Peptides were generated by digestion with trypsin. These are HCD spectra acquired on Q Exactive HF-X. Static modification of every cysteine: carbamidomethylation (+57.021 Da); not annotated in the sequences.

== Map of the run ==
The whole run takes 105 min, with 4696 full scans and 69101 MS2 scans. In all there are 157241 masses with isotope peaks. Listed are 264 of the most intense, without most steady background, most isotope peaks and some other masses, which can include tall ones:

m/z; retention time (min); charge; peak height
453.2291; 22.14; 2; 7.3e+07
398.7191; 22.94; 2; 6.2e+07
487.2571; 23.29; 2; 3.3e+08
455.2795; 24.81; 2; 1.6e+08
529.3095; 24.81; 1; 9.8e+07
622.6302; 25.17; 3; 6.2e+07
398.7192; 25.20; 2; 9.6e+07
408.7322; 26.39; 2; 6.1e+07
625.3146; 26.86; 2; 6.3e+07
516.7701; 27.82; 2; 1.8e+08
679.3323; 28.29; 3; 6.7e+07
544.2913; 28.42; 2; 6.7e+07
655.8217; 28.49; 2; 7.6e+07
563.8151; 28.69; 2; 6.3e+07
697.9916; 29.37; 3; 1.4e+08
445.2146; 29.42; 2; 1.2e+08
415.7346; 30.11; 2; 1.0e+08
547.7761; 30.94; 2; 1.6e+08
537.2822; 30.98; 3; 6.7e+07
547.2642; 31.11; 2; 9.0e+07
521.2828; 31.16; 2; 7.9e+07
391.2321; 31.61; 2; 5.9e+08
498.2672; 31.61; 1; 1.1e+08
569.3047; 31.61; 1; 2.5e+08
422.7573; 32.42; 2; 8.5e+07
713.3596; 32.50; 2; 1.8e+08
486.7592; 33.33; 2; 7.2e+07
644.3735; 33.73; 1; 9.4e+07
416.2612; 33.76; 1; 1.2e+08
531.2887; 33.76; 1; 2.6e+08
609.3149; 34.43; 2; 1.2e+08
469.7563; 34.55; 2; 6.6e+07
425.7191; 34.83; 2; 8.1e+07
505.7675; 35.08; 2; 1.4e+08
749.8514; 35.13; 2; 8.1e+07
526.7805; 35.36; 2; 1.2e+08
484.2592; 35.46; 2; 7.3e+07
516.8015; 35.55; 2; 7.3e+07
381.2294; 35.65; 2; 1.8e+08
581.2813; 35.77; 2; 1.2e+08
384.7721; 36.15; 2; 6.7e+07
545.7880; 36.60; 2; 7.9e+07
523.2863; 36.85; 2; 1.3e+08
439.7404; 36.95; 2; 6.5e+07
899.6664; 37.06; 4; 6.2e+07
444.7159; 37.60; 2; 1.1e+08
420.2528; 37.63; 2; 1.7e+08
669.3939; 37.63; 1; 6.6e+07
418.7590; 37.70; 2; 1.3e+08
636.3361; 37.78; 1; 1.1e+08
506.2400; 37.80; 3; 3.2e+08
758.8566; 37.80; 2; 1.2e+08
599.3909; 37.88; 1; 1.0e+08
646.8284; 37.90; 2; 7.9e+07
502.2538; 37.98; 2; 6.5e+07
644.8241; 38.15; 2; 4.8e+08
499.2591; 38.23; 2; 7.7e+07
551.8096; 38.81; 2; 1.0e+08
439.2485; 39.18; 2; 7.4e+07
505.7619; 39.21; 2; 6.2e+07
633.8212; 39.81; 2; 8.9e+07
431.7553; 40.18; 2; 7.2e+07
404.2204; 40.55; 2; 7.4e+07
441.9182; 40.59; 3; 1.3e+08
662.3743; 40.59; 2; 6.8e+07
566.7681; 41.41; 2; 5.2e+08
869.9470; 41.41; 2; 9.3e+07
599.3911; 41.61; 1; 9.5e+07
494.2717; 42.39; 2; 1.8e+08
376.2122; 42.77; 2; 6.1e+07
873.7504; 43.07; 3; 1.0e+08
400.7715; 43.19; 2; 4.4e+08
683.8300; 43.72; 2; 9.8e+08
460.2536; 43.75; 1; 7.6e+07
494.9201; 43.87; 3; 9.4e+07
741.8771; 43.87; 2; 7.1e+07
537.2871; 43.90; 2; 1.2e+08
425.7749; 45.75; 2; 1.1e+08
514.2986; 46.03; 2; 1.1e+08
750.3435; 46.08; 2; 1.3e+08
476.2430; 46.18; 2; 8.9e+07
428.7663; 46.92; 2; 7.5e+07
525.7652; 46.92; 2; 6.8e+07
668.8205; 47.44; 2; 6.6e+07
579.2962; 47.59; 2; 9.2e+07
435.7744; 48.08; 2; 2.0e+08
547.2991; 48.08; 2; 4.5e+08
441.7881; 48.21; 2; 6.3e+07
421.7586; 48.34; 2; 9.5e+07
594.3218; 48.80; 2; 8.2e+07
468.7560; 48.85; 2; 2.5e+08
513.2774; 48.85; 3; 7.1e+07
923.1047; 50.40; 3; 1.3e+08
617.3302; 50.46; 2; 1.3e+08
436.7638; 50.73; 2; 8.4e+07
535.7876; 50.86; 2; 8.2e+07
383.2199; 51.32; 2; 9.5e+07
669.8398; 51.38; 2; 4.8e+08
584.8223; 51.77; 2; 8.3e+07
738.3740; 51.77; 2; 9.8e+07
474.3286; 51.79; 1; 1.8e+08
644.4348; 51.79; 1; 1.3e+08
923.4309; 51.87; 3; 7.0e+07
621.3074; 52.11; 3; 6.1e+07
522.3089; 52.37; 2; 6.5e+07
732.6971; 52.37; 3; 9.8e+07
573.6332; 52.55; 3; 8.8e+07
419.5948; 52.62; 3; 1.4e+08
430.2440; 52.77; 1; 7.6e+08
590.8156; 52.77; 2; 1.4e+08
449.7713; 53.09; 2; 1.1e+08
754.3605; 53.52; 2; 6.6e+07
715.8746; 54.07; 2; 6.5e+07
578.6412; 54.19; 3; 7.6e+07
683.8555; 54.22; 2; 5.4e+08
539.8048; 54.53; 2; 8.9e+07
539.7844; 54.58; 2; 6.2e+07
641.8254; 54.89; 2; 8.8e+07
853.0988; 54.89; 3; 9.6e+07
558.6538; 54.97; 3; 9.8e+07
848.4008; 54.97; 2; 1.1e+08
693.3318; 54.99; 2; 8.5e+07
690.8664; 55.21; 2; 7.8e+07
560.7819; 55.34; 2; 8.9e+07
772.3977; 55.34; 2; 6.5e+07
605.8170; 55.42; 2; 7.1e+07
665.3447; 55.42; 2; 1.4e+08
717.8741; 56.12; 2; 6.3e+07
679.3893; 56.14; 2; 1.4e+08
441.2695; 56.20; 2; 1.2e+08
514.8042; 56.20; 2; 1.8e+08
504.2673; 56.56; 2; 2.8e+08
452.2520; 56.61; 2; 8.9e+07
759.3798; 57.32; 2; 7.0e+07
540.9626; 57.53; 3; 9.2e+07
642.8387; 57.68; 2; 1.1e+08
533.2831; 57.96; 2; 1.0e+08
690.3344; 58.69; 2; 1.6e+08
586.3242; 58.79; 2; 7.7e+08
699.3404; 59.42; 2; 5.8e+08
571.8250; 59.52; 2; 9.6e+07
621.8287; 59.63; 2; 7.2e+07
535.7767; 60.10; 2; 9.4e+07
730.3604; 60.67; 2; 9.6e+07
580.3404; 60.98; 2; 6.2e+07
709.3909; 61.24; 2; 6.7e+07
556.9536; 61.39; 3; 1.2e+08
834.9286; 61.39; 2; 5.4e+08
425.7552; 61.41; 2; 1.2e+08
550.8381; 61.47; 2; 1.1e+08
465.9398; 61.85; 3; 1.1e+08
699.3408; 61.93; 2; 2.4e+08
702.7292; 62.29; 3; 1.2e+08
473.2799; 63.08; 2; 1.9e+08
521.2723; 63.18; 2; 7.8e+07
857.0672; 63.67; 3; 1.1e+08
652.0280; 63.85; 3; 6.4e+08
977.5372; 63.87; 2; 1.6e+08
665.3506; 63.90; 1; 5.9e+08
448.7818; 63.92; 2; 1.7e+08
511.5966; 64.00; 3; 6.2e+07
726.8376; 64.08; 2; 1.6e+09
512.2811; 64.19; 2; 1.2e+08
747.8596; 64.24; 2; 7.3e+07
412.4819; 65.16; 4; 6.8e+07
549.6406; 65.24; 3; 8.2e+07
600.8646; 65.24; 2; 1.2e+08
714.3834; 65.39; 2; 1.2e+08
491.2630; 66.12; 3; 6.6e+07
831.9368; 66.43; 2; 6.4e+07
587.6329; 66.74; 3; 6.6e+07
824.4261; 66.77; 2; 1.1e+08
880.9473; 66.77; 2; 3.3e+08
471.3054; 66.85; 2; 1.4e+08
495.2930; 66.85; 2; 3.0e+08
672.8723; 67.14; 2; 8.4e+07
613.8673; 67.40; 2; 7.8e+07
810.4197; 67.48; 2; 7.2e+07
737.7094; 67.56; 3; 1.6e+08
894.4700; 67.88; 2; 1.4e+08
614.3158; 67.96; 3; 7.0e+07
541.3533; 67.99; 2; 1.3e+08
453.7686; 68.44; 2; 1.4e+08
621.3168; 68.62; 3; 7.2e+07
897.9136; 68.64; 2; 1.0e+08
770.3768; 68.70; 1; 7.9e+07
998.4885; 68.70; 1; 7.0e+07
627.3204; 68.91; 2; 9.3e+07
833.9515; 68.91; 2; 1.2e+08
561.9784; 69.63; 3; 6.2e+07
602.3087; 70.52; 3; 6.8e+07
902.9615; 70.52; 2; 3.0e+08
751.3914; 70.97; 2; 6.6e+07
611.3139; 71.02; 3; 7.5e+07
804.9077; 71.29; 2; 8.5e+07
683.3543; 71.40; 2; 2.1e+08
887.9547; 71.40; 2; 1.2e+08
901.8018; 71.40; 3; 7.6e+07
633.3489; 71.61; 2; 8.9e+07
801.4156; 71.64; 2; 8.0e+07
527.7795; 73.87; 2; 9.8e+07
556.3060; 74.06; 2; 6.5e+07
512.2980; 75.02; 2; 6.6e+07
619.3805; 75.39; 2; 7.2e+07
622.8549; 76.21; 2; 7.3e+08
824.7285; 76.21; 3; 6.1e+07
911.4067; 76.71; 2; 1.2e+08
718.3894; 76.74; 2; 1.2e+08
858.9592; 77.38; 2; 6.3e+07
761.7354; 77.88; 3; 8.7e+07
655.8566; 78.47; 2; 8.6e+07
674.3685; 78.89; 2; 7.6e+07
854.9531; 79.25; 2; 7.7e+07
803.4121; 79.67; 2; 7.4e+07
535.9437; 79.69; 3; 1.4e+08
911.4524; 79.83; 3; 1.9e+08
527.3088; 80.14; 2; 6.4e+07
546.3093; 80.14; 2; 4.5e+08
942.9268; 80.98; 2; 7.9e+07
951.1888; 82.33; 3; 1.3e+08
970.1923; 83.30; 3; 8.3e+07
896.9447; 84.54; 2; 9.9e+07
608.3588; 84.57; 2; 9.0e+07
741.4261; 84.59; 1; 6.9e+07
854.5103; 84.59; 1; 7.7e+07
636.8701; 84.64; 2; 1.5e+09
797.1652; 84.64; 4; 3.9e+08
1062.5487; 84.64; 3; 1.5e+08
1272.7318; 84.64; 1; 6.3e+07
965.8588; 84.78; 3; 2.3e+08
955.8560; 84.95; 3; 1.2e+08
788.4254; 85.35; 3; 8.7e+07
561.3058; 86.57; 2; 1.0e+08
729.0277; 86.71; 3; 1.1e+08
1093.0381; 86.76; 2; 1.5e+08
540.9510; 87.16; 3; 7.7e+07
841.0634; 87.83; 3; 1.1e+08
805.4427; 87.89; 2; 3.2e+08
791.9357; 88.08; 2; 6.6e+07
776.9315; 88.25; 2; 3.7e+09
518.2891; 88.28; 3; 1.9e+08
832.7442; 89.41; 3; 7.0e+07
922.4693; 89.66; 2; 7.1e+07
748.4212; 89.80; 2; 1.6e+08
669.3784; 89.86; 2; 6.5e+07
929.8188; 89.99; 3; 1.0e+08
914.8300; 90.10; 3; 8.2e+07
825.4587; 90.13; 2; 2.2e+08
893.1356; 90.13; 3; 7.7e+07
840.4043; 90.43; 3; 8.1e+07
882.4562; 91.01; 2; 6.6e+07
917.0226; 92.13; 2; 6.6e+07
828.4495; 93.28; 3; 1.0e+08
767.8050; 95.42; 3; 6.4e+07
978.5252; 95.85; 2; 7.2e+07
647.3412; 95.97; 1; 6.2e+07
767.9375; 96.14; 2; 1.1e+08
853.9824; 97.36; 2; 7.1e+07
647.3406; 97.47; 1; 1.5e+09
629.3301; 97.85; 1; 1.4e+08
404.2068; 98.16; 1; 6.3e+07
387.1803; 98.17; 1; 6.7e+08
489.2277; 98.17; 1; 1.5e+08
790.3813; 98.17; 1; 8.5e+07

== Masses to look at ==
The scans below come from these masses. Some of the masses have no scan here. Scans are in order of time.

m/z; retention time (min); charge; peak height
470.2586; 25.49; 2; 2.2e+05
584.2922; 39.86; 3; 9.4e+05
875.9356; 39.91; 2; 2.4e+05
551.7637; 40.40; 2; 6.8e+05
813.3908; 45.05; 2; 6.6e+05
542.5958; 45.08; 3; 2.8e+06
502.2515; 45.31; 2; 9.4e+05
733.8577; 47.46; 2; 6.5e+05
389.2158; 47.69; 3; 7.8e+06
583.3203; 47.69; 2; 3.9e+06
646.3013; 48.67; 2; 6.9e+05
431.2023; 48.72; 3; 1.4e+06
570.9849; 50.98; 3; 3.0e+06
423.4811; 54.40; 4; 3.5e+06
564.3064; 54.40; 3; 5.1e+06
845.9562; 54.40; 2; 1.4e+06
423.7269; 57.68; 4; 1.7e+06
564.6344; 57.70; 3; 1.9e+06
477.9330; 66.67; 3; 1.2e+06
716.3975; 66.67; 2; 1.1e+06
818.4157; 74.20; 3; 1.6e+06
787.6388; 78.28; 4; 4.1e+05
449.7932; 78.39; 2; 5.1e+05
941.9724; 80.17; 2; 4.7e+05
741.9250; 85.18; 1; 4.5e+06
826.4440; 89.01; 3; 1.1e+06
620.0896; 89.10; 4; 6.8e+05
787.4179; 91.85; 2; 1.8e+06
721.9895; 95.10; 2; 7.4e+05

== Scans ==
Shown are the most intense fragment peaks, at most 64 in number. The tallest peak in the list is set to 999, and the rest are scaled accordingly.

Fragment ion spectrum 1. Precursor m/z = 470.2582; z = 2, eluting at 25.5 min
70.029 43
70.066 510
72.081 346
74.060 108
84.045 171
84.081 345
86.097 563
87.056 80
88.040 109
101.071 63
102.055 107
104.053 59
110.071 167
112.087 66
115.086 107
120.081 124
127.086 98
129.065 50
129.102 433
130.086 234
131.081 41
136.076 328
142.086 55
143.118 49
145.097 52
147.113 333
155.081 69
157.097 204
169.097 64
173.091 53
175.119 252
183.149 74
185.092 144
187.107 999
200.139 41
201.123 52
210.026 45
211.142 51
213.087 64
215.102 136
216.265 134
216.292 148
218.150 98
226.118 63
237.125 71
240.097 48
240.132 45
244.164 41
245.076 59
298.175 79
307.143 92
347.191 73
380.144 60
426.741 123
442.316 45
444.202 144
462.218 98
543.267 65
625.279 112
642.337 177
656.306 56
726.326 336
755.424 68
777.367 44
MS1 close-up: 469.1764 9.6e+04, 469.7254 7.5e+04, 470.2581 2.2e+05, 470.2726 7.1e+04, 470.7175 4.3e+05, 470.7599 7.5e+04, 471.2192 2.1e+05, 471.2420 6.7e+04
Match: SPIVVHCK (confidence 99%)
What each peak is:
70.066,immonium P
72.081,immonium V
84.081,immonium K-NH3
86.097,immonium L/I
110.071,immonium H
129.102,y_1-H2O
130.086,y_1-NH3
147.113,y_1
157.097,a_2
185.092,b_2
298.175,b_3
307.143,y_2
426.741,y_7^2
444.202,y_3
543.267,y_4
642.337,y_5
755.424,y_6

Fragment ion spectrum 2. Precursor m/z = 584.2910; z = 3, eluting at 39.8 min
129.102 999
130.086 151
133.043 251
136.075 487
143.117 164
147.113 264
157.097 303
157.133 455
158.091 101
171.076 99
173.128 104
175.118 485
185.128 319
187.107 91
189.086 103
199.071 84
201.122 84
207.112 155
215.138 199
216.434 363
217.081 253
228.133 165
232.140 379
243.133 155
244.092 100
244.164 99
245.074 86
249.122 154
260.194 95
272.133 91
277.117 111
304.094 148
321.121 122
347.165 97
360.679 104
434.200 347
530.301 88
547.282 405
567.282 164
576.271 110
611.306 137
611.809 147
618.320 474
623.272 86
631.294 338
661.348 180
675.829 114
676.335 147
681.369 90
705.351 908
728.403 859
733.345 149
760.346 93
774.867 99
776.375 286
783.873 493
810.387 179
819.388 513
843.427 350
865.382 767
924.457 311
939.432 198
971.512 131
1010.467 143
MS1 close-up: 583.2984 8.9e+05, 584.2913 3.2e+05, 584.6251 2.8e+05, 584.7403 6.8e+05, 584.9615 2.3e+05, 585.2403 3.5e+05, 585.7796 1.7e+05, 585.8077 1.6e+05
Match: IATDESYKDPTNLQR (confidence 99%)
What each peak is:
136.075,immonium Y
157.133,a_2
158.091,y_1-NH3
175.118,y_1
185.128,b_2
530.301,y_4
611.306,y_10^2
611.809,y_10^2+i
675.829,y_11^2
676.335,y_11^2+i
728.403,y_6
733.345,y_12^2
774.867,y_13-H2O^2
783.873,y_13^2
810.387,y_14-H2O^2
819.388,y_14^2
843.427,y_7
971.512,y_8

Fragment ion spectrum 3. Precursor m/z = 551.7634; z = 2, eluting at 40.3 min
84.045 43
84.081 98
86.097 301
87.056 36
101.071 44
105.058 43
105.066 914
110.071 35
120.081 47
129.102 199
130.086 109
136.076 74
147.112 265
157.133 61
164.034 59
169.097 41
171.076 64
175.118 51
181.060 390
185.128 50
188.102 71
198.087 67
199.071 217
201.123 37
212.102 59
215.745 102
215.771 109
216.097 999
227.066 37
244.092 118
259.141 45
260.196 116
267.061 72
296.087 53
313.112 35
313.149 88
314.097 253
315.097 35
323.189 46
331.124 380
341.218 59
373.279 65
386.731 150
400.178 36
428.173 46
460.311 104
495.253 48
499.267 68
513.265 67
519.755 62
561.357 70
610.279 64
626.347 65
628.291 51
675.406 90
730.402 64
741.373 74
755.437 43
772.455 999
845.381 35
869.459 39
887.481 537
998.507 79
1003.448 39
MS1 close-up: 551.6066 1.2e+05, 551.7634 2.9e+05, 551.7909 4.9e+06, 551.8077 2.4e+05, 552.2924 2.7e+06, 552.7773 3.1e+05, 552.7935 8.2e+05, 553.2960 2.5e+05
Match: VSATYSDGFR (confidence 35%) / none of these (confidence 65%)
What each peak is:
120.081,immonium F
136.076,immonium Y
169.097,b_2-H2O
175.118,y_1
845.381,y_7
1003.448,y_9

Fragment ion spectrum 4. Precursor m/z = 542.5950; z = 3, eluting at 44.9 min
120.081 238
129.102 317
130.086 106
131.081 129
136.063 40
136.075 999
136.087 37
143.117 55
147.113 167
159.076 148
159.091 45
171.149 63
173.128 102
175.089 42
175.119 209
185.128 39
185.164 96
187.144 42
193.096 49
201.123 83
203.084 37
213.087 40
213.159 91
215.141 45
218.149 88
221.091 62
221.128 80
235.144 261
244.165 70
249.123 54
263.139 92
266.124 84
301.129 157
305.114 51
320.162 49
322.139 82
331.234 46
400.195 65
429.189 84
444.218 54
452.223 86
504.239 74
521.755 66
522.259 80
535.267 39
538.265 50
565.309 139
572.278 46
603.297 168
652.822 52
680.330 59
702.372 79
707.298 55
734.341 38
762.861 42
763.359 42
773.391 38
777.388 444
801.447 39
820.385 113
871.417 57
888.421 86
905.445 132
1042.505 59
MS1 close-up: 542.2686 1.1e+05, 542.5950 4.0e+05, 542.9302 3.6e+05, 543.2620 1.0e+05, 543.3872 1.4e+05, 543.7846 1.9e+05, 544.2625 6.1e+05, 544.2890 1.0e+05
Match: TGYVYHQPDIYNR (confidence 99%)
What each peak is:
131.081,a_2
136.075,immonium Y
159.076,b_2
175.119,y_1
193.096,GY-CO internal
213.087,PD internal
221.091,GY internal
235.144,YV-CO internal
263.139,YV internal
266.124,HQ internal
301.129,YH internal
320.162,GYV internal
322.139,b_3
400.195,VYH internal
429.189,YHQ internal
444.218,y_7-H2O^2
452.223,y_3
521.755,y_8^2
522.259,y_8^2+i
565.309,y_4
652.822,y_10^2
680.330,y_5
762.861,y_12^2
763.359,y_12^2+i
777.388,y_6
888.421,y_7-NH3
905.445,y_7
1042.505,y_8

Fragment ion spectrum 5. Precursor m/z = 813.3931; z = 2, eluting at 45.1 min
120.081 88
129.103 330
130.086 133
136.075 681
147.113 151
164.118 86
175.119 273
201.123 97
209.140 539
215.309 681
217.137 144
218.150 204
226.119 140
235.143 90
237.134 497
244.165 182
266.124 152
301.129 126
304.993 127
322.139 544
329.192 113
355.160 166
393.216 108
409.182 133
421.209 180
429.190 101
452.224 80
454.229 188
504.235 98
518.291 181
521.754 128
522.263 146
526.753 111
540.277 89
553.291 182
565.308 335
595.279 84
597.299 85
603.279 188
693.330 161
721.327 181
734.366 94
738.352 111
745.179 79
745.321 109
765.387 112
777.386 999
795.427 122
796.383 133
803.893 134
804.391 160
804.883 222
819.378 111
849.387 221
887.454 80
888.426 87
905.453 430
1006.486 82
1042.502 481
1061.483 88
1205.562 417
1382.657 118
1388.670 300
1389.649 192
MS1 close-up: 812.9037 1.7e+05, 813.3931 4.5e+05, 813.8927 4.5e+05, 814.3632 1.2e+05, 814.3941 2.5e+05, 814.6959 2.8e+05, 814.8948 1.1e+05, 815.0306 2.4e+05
Same neutral mass as scan 4, in a different charge state and at about the same time. The peaks in common include that scan's b_3, y_1, y_3, y_4, y_6, y_7, y_8 and y_8^2.
Match: TGYVYHQPDIYNR (confidence 99%)
What each peak is:
136.075,immonium Y
175.119,y_1
226.119,QP internal
266.124,HQ internal
301.129,YH internal
322.139,b_3
421.209,b_4
429.190,YHQ internal
452.224,y_3
454.229,QPDI internal
521.754,y_8^2
565.308,y_4
603.279,y_9^2
693.330,a_6
721.327,b_6
777.386,y_6
804.391,precursor-H2O^2
804.883,precursor-NH3^2
849.387,b_7
888.426,y_7-NH3
905.453,y_7
1042.502,y_8
1061.483,b_9
1205.562,y_9

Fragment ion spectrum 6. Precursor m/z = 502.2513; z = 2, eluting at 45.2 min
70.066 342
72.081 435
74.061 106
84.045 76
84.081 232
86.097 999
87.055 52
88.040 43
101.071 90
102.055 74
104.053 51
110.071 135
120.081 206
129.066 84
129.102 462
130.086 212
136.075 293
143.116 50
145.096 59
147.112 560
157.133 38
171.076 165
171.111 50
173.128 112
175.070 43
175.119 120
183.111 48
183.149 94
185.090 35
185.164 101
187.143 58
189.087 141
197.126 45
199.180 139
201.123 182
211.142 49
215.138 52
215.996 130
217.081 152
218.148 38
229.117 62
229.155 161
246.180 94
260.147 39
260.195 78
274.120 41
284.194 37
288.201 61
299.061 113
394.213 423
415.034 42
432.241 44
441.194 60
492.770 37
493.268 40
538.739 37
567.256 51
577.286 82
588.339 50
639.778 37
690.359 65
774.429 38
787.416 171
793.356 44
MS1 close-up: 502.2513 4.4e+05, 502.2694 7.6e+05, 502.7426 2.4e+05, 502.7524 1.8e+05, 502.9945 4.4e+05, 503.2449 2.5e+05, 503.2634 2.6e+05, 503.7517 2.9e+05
Match: TDPLDDVTK (confidence 60%) / none of these (confidence 40%)
What each peak is:
70.066,immonium P
72.081,immonium V
74.061,a_1
84.081,immonium K-NH3
86.097,immonium L/I
88.040,immonium D
129.102,y_1-H2O
130.086,y_1-NH3
147.112,y_1
173.128,VT-CO internal
183.111,VT-H2O internal
183.149,PL-CO internal
189.087,a_2
201.123,VT internal
211.142,PL internal
217.081,b_2
229.117,LD internal
394.213,y_7^2
441.194,DPLD internal
577.286,y_5
690.359,y_6
787.416,y_7

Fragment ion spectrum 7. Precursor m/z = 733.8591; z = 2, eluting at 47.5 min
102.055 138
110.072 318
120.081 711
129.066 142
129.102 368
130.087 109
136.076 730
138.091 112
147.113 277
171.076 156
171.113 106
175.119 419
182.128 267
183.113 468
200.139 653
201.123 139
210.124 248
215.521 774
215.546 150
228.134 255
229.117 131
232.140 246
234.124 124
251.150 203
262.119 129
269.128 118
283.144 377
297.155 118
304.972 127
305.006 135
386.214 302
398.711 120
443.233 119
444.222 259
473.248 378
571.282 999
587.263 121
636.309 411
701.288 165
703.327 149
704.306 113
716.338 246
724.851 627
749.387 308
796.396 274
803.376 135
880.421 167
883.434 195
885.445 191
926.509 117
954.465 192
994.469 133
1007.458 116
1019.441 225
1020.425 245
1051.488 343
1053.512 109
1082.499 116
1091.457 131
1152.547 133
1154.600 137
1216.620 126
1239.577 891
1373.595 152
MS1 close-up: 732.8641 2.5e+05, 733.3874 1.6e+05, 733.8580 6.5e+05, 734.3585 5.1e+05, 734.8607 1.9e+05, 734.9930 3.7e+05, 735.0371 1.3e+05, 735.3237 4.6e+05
Match: QVSTGNMLYSPNR (confidence 99%)
What each peak is:
136.076,immonium Y
175.119,y_1
200.139,a_2
210.124,b_2-H2O
228.134,b_2
297.155,b_3-H2O
386.214,y_3
473.248,y_4
636.309,y_5
701.288,b_7-NH3
724.851,precursor-H2O^2
749.387,y_6
880.421,y_7
994.469,b_9
1051.488,y_9
1152.547,y_10
1239.577,y_11

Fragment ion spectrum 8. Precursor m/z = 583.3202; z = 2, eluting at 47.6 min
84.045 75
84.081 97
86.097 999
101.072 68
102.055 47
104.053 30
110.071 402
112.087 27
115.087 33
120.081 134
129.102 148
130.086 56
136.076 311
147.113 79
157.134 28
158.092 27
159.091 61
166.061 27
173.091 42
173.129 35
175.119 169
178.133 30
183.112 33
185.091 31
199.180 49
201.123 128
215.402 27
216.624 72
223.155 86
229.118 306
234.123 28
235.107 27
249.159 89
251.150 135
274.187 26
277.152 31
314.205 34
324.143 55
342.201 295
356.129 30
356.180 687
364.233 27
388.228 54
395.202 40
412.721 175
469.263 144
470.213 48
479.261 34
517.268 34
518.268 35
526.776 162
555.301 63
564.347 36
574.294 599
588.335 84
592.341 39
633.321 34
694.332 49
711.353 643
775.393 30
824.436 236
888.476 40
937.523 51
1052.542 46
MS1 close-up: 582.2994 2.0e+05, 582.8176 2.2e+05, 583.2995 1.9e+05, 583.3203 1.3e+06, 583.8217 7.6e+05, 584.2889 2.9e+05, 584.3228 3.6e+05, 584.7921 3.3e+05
Match: IDILHGENVR (confidence 99%)
What each peak is:
84.045,immonium E-H2O
86.097,immonium L/I
102.055,immonium E
110.071,immonium H
112.087,immonium R-NH3
158.092,y_1-NH3
175.119,y_1
201.123,a_2
223.155,LH-CO internal
229.118,b_2
251.150,LH internal
274.187,y_2
314.205,a_3
342.201,b_3
356.180,y_6^2
364.233,ILH internal
388.228,y_3
412.721,y_7^2
469.263,y_8^2
479.261,DILH internal
517.268,y_4
518.268,y_9-NH3^2
526.776,y_9^2
564.347,a_5
574.294,y_5
592.341,b_5
694.332,y_6-NH3
711.353,y_6
824.436,y_7
937.523,y_8
1052.542,y_9

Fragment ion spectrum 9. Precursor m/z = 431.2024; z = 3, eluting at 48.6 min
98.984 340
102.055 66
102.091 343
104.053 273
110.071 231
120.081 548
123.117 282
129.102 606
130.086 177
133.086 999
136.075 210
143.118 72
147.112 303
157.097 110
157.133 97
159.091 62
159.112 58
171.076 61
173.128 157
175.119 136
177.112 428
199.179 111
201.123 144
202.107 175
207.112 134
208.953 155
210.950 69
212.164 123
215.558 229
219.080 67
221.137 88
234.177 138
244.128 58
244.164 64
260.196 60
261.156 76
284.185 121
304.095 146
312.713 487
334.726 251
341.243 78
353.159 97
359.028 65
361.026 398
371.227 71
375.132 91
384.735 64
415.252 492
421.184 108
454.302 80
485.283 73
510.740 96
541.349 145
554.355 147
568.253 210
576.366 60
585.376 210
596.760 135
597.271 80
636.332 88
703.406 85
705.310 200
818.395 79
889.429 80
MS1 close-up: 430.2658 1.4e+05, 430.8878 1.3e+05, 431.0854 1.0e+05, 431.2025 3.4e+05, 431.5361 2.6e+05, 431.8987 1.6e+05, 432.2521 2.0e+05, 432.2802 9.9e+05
Match: VGDMALHFCNK (confidence 99%)
What each peak is:
104.053,immonium M
110.071,immonium H
120.081,immonium F
129.102,a_2
130.086,y_1-NH3
147.112,y_1
157.097,b_2
244.128,a_3
261.156,y_2
304.095,GDM internal
353.159,y_5^2
375.132,GDMA internal
421.184,y_3
510.740,y_8^2
568.253,y_4
596.760,y_10^2
705.310,y_5
818.395,y_6
889.429,y_7

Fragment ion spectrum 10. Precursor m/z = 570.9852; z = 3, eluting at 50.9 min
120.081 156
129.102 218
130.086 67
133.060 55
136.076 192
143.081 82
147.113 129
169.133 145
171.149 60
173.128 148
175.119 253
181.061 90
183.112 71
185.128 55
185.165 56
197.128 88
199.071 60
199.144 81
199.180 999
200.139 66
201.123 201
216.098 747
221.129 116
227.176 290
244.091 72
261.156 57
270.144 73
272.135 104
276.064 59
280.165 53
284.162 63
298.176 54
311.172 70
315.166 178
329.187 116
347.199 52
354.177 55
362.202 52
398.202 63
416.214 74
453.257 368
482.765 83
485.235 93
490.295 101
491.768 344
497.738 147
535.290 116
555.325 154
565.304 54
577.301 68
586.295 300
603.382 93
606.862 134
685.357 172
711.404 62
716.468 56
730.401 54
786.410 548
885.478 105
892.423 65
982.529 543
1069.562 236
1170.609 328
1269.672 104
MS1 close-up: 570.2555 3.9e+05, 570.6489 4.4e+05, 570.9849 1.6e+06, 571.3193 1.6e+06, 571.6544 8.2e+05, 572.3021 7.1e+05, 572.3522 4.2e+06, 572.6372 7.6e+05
Match: HIRDTQQDLLTTIR via the M+1 peak (confidence 80%) / none of these (confidence 20%)
What each peak is:
175.119,y_1
490.295,y_4
497.738,b_8^2
603.382,y_5
716.468,y_6
730.401,y_12^2

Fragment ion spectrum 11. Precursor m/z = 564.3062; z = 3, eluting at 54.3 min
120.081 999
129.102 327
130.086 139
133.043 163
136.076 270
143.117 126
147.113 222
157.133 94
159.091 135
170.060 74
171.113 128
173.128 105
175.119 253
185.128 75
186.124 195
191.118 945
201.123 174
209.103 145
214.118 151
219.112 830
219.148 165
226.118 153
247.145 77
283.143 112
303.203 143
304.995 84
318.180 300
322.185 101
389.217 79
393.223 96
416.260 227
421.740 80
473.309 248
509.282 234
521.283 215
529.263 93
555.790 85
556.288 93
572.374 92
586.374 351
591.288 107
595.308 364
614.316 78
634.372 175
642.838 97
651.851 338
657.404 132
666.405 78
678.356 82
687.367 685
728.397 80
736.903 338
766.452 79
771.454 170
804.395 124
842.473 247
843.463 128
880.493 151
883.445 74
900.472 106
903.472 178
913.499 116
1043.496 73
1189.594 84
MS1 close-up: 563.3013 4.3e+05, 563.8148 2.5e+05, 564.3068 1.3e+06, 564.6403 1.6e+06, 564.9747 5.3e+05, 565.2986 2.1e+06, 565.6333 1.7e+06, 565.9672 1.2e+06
Match: AFVAIGDHNGHVGLGVK (confidence 99%)
What each peak is:
120.081,immonium F
129.102,y_1-H2O
130.086,y_1-NH3
143.117,VA-CO internal
147.113,y_1
157.133,AI-CO internal
171.113,VA internal
185.128,AI internal
191.118,a_2
219.112,b_2
219.148,FV-CO internal
247.145,FV internal
303.203,y_3
318.180,b_3
389.217,b_4
473.309,y_5
509.282,y_10^2
572.374,y_6
595.308,y_12^2
642.838,y_13-H2O^2
651.851,y_13^2
678.356,y_14-H2O^2
687.367,y_14^2
728.397,y_15-NH3^2
736.903,y_15^2
766.452,y_8
880.493,y_9
1189.594,y_12

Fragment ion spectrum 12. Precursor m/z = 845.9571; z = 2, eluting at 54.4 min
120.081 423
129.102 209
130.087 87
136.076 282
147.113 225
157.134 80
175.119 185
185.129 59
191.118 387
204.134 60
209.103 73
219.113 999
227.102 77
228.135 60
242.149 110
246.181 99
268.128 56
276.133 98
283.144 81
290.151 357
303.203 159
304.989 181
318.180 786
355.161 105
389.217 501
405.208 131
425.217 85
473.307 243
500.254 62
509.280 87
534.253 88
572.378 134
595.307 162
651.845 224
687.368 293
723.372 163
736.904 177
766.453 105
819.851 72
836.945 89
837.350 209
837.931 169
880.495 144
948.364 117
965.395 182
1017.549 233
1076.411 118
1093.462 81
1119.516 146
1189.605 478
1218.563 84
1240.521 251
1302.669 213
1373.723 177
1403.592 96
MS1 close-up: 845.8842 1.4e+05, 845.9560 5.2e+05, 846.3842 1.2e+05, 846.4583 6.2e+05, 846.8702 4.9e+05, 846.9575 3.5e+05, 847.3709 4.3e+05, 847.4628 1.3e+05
Same neutral mass as scan 11, at another charge and at about the same time. The peaks in common include that scan's y_8, y_9, y_10^2, y_12, y_12^2, y_13^2, y_14^2 and y_15^2.
Match: AFVAIGDHNGHVGLGVK (confidence 99%)
What each peak is:
120.081,immonium F
129.102,y_1-H2O
130.087,y_1-NH3
147.113,y_1
157.134,AI-CO internal
185.129,AI internal
191.118,a_2
219.113,b_2
228.135,GLG internal
242.149,AIG internal
246.181,y_2
303.203,y_3
318.180,b_3
389.217,b_4
473.307,y_5
509.280,y_10^2
572.378,y_6
595.307,y_12^2
651.845,y_13^2
687.368,y_14^2
723.372,b_15^2
736.904,y_15^2
766.453,y_8
836.945,precursor-H2O^2
880.495,y_9
1017.549,y_10
1119.516,b_11
1189.605,y_12
1302.669,y_13
1373.723,y_14
Likely also present: FAAYFQQGDMESNGK [z=2] - y_2 204.134, b_3 290.151, y_4 405.208, y_5 534.253, y_9 965.395, y_10 1093.462, y_11 1240.521, y_12 1403.592

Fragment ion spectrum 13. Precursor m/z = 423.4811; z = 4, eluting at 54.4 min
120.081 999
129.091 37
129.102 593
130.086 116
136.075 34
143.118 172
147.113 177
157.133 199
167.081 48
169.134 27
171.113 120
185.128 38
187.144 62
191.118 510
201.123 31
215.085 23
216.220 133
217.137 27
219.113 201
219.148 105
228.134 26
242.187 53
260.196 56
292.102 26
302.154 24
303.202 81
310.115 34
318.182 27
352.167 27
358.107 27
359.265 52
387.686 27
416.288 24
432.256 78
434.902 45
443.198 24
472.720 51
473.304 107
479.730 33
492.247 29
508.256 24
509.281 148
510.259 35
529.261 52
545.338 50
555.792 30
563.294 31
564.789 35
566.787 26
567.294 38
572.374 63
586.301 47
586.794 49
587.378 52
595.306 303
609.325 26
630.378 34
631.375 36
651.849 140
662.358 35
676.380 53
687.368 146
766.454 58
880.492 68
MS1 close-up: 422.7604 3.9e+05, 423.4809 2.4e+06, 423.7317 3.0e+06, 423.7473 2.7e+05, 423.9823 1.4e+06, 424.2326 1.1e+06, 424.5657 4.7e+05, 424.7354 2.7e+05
The same neutral mass as scan 11, in a different charge state and at about the same time. Shared peaks include scan 11's y_5, y_6, y_8, y_9, y_10^2, y_12^2, y_13^2 and y_14^2.
Match: AFVAIGDHNGHVGLGVK (confidence 99%)
What each peak is:
120.081,immonium F
129.102,y_1-H2O
130.086,y_1-NH3
143.118,VA-CO internal
147.113,y_1
157.133,AI-CO internal
171.113,VA internal
185.128,AI internal
191.118,a_2
219.113,b_2
228.134,GLG internal
303.202,y_3
310.115,GDH internal
318.182,b_3
416.288,y_4
434.902,y_13^3
473.304,y_5
509.281,y_10^2
566.787,y_11^2
572.374,y_6
586.301,y_12-H2O^2
586.794,y_12-NH3^2
595.306,y_12^2
651.849,y_13^2
687.368,y_14^2
766.454,y_8
880.492,y_9

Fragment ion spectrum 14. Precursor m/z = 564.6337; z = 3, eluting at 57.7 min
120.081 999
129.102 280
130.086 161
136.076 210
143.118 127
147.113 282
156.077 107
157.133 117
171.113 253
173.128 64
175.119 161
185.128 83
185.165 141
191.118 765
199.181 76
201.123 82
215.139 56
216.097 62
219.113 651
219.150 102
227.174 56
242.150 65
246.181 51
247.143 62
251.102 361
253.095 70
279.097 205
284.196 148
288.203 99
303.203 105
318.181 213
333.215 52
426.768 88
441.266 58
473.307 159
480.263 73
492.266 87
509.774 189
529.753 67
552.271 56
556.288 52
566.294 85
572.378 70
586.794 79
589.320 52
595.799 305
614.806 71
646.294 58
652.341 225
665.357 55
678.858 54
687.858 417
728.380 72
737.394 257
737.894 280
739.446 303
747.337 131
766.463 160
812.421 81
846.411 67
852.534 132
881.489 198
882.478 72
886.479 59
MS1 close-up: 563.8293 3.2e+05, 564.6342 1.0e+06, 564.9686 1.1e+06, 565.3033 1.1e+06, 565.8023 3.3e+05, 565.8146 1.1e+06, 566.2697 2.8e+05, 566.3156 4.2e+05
Compared with scan 12, this peptide measures about 0.98 Da heavier. Recurring here: that scan's b_2, b_3, y_1, y_2, y_3, y_5, y_6 and y_8. Moved by the same mass, divided by the ion's charge: that scan's y_9 to 881.489, y_10^2 to 509.774, y_12^2 to 595.799, y_13^2 to 652.341, y_14^2 to 687.858.
Match: AFVAIGDHN(deam)GHVGLGVK (confidence 99%)
What each peak is:
120.081,immonium F
129.102,y_1-H2O
130.086,y_1-NH3
143.118,VA-CO internal
147.113,y_1
157.133,AI-CO internal
171.113,VA internal
185.128,AI internal
191.118,a_2
219.113,b_2
219.150,FV-CO internal
242.150,AIG internal
246.181,y_2
247.143,FV internal
253.095,DH internal
284.196,VAI internal
303.203,y_3
318.181,b_3
473.307,y_5
509.774,y_10^2
572.378,y_6
586.794,y_12-H2O^2
595.799,y_12^2
652.341,y_13^2
678.858,y_14-H2O^2
687.858,y_14^2
737.394,y_15^2
737.894,y_15^2+i
766.463,y_8
881.489,y_9

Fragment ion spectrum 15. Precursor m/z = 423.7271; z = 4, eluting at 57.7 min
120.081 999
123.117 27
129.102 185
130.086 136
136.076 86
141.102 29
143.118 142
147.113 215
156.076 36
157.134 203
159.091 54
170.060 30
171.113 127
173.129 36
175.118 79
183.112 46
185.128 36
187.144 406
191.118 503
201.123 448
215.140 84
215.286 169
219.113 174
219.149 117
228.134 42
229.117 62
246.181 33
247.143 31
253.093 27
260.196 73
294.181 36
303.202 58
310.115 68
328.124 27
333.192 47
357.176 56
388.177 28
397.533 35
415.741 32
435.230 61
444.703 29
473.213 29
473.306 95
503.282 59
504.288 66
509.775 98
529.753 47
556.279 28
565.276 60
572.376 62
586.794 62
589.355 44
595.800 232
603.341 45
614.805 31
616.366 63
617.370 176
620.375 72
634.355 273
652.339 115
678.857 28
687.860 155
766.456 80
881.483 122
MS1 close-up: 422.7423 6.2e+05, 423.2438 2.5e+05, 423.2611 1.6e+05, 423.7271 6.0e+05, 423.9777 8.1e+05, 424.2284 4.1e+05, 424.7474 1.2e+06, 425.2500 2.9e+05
Same neutral mass as scan 14, at another charge and at about the same time. Shared peaks include that scan's y_5, y_6, y_8, y_9, y_10^2, y_12^2, y_13^2 and y_14^2.
Match: AFVAIGDHN(deam)GHVGLGVK (confidence 99%)
What each peak is:
120.081,immonium F
129.102,y_1-H2O
130.086,y_1-NH3
143.118,VA-CO internal
147.113,y_1
157.134,AI-CO internal
171.113,VA internal
185.128,AI internal
191.118,a_2
219.113,b_2
219.149,FV-CO internal
228.134,GLG internal
246.181,y_2
247.143,FV internal
253.093,DH internal
303.202,y_3
310.115,GDH internal
357.176,AIGD internal
397.533,y_12^3
435.230,y_13^3
473.306,y_5
509.775,y_10^2
572.376,y_6
586.794,y_12-H2O^2
595.800,y_12^2
652.339,y_13^2
678.857,y_14-H2O^2
687.860,y_14^2
766.456,y_8
881.483,y_9

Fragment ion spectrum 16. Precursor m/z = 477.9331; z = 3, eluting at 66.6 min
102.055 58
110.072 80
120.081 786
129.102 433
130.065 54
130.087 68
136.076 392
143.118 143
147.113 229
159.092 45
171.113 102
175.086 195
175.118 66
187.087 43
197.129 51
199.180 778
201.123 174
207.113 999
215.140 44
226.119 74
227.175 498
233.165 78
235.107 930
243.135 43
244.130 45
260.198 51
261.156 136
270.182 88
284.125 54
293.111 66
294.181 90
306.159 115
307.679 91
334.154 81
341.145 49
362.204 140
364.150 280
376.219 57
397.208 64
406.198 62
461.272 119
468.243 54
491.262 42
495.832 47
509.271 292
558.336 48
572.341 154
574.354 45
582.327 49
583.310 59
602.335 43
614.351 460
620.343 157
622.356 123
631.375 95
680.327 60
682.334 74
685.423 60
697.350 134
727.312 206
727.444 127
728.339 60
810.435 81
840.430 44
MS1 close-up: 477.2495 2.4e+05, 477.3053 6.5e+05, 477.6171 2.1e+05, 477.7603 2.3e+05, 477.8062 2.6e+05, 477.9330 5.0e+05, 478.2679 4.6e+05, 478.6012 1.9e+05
Match: DLKPENLLFTNK (confidence 99%)
What each peak is:
102.055,immonium E
120.081,immonium F
129.102,y_1-H2O
130.087,y_1-NH3
147.113,y_1
201.123,a_2
244.130,y_2-NH3
261.156,y_2
341.145,PEN internal
362.204,y_3
397.208,b_7-NH3^2
491.262,y_4-H2O
509.271,y_4
583.310,b_5
602.335,y_10^2
622.356,y_5
680.327,b_6-NH3
697.350,b_6
810.435,b_7

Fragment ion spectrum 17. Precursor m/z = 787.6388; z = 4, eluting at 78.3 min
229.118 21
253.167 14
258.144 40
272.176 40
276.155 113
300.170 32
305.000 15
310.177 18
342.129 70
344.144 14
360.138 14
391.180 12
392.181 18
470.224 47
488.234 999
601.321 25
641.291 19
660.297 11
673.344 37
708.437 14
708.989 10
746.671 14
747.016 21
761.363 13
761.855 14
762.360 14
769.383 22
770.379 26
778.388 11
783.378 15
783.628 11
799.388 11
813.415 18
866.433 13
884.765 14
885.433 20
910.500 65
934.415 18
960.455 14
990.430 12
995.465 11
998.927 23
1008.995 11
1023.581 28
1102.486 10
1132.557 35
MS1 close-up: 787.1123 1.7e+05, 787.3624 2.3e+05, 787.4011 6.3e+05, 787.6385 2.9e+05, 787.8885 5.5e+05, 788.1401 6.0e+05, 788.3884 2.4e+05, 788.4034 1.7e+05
Match: LRPEVLSDLKEETDFNEHELQEWYK (confidence 90%)
What each peak is:
253.167,b_2-NH3
310.177,y_2
708.437,b_6
708.989,y_16^3
746.671,y_17^3
761.363,b_19^3
761.855,y_11^2
762.360,y_11^2+i
783.378,precursor-NH3^4
783.628,precursor-NH3^4+i
813.415,b_14^2
866.433,y_6
884.765,b_22^3
910.500,b_8
934.415,y_14^2
990.430,y_15-NH3^2
995.465,y_7
998.927,y_15^2
1023.581,b_9
1132.557,y_8

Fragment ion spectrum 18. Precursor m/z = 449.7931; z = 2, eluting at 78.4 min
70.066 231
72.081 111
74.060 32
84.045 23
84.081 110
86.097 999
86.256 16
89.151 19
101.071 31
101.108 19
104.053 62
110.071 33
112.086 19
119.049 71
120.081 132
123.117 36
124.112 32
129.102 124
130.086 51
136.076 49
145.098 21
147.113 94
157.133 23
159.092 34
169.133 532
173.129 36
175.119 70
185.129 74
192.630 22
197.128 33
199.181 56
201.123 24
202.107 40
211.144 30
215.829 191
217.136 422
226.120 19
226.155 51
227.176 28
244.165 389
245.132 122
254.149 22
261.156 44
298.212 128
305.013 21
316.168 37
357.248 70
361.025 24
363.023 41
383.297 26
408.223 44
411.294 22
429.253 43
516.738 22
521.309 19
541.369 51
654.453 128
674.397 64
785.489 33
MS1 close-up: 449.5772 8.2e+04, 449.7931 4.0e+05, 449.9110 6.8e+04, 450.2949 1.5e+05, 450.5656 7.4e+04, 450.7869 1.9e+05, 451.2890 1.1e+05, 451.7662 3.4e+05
Match: LMLALLPK (confidence 99%)
What each peak is:
70.066,immonium P
84.081,immonium K-NH3
86.097,immonium L/I
101.108,immonium K
104.053,immonium M
129.102,y_1-H2O
130.086,y_1-NH3
147.113,y_1
157.133,LA-CO internal
185.129,LA internal
199.181,LL-CO internal
211.144,LP internal
217.136,a_2
226.155,y_2-H2O
227.176,LL internal
244.165,y_2
245.132,b_2
298.212,LAL internal
316.168,MLA internal
357.248,y_3
411.294,LALL internal
429.253,b_4
541.369,y_5
654.453,y_6
785.489,y_7

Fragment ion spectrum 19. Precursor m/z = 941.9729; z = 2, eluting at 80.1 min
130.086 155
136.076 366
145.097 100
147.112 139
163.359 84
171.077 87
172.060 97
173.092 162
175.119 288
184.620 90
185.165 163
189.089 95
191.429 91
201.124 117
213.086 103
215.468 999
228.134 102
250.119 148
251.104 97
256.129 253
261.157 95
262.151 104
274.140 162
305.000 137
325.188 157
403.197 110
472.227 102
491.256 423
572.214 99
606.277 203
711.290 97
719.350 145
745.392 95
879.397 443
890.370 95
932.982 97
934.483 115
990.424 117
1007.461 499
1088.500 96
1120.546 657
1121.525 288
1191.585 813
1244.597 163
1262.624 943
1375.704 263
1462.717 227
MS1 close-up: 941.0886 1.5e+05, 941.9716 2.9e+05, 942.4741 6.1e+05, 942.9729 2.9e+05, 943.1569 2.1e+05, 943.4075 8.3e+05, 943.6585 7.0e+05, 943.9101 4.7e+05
Match: TATFSIAALQCLDTQSR (confidence 99%)
What each peak is:
145.097,a_2
173.092,b_2
175.119,y_1
201.124,SI internal
256.129,b_3-H2O
262.151,y_2
274.140,b_3
403.197,b_4-H2O
491.256,y_4
606.277,y_5
745.392,b_8-H2O
879.397,y_7
932.982,precursor-H2O^2
990.424,y_8-NH3
1007.461,y_8
1120.546,y_9
1191.585,y_10
1244.597,y_11-H2O
1262.624,y_11
1375.704,y_12
1462.717,y_13

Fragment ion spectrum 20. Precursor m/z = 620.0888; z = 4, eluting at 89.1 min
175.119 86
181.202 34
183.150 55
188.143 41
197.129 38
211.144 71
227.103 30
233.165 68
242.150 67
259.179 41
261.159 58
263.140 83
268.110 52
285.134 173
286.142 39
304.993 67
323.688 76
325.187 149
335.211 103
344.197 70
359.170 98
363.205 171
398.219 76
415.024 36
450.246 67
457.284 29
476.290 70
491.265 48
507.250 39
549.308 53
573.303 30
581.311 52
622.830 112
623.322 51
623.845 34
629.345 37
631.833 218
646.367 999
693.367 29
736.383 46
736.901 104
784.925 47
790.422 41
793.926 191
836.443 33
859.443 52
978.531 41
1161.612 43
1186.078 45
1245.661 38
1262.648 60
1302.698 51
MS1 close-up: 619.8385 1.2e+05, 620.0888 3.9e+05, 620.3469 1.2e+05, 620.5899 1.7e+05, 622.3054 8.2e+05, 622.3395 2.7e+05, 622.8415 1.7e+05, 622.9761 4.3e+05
Match: FHLGGQTIHVATPLNMIPVFQR via the M+1 peak (confidence 99%)
What each peak is:
175.119,y_1
183.150,PL-CO internal
197.129,PV internal
211.144,PL internal
285.134,b_2
323.688,y_5^2
325.187,PLN internal
344.197,PVF internal
398.219,b_3
450.246,y_3
549.308,y_4
573.303,b_16^3
581.311,b_11^2
622.830,b_12-H2O^2
623.322,b_12-NH3^2
629.345,y_5-NH3
631.833,b_12^2
646.367,y_5
736.901,b_14^2
784.925,b_15-H2O^2
793.926,b_15^2
836.443,b_8-H2O
859.443,b_16^2
1161.612,b_11
1262.648,b_12

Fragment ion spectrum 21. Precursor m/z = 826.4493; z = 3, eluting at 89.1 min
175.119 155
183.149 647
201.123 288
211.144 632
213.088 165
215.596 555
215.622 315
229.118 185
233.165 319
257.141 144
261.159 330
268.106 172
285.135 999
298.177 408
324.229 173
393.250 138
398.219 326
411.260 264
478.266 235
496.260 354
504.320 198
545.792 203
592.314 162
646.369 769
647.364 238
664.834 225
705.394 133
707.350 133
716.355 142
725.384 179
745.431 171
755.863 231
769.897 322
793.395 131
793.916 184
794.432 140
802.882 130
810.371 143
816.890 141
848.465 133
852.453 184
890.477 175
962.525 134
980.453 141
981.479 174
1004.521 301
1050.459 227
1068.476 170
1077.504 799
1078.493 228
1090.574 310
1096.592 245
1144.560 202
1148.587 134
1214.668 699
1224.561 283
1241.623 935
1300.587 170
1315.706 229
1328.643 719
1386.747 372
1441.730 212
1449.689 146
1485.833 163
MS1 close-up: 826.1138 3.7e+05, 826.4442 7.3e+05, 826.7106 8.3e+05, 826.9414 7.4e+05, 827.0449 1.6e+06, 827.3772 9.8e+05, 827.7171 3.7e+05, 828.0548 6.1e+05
Match: FHLGGQTIHVATPLNMIPVFQR via the M+1 peak (confidence 90%)
What each peak is:
175.119,y_1
257.141,a_2
285.135,b_2
398.219,b_3
496.260,b_9^2
545.792,b_10^2
646.369,y_5
793.916,b_15^2
890.477,y_7
1004.521,y_8
1090.574,b_10
1096.592,y_20^2
1214.668,y_10
1315.706,y_11
1386.747,y_12
1485.833,y_13

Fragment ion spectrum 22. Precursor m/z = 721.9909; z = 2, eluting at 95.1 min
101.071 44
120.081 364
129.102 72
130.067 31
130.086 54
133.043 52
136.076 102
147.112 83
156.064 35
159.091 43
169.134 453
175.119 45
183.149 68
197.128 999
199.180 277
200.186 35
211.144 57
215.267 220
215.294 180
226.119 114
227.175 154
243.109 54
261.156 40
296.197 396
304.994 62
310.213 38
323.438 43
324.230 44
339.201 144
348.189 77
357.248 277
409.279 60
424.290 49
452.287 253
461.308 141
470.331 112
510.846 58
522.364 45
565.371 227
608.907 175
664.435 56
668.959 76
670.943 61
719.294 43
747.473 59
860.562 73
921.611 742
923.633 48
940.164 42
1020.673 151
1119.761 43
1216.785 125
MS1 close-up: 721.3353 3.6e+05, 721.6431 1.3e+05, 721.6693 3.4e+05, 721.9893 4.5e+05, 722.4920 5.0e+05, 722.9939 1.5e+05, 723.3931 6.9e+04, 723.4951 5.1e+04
Match: ILPVVPQLIIPLK (confidence 99%)
What each peak is:
101.071,immonium Q
129.102,y_1-H2O
130.086,y_1-NH3
147.112,y_1
199.180,a_2
200.186,a_2+i
227.175,b_2
296.197,PVV internal
310.213,LPV internal
324.230,b_3
339.201,PQL internal
357.248,y_3
409.279,LPVV internal
452.287,PQLI internal
461.308,y_8^2
470.331,y_4
510.846,y_9^2
522.364,b_5
565.371,PQLII internal
608.907,y_11^2
747.473,b_7
860.562,b_8
921.611,y_8
1020.673,y_9
1119.761,y_10
1216.785,y_11

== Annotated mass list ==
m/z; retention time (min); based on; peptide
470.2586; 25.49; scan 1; SPIVVHCK
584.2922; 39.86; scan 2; IATDESYKDPTNLQR
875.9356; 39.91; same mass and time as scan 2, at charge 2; IATDESYKDPTNLQR
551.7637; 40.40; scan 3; VSATYSDGFR (only a guess)
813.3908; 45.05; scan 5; TGYVYHQPDIYNR
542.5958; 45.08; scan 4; TGYVYHQPDIYNR
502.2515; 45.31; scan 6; TDPLDDVTK (uncertain)
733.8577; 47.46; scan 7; QVSTGNMLYSPNR
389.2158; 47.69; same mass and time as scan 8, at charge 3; IDILHGENVR
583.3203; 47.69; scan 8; IDILHGENVR
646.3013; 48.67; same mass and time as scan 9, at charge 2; VGDMALHFCNK
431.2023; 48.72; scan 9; VGDMALHFCNK
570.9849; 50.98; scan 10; HIRDTQQDLLTTIR via the M+1 peak (uncertain)
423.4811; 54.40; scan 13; AFVAIGDHNGHVGLGVK
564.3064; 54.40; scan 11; AFVAIGDHNGHVGLGVK
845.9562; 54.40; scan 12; AFVAIGDHNGHVGLGVK
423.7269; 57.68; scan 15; AFVAIGDHN(deam)GHVGLGVK
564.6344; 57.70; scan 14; AFVAIGDHN(deam)GHVGLGVK
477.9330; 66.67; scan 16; DLKPENLLFTNK
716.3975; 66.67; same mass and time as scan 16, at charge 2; DLKPENLLFTNK
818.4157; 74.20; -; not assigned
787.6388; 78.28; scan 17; LRPEVLSDLKEETDFNEHELQEWYK
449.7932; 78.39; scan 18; LMLALLPK
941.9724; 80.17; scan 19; TATFSIAALQCLDTQSR
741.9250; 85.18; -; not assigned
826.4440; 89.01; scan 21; FHLGGQTIHVATPLNMIPVFQR via the M+1 peak
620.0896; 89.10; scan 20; FHLGGQTIHVATPLNMIPVFQR via the M+1 peak
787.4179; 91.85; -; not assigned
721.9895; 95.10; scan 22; ILPVVPQLIIPLK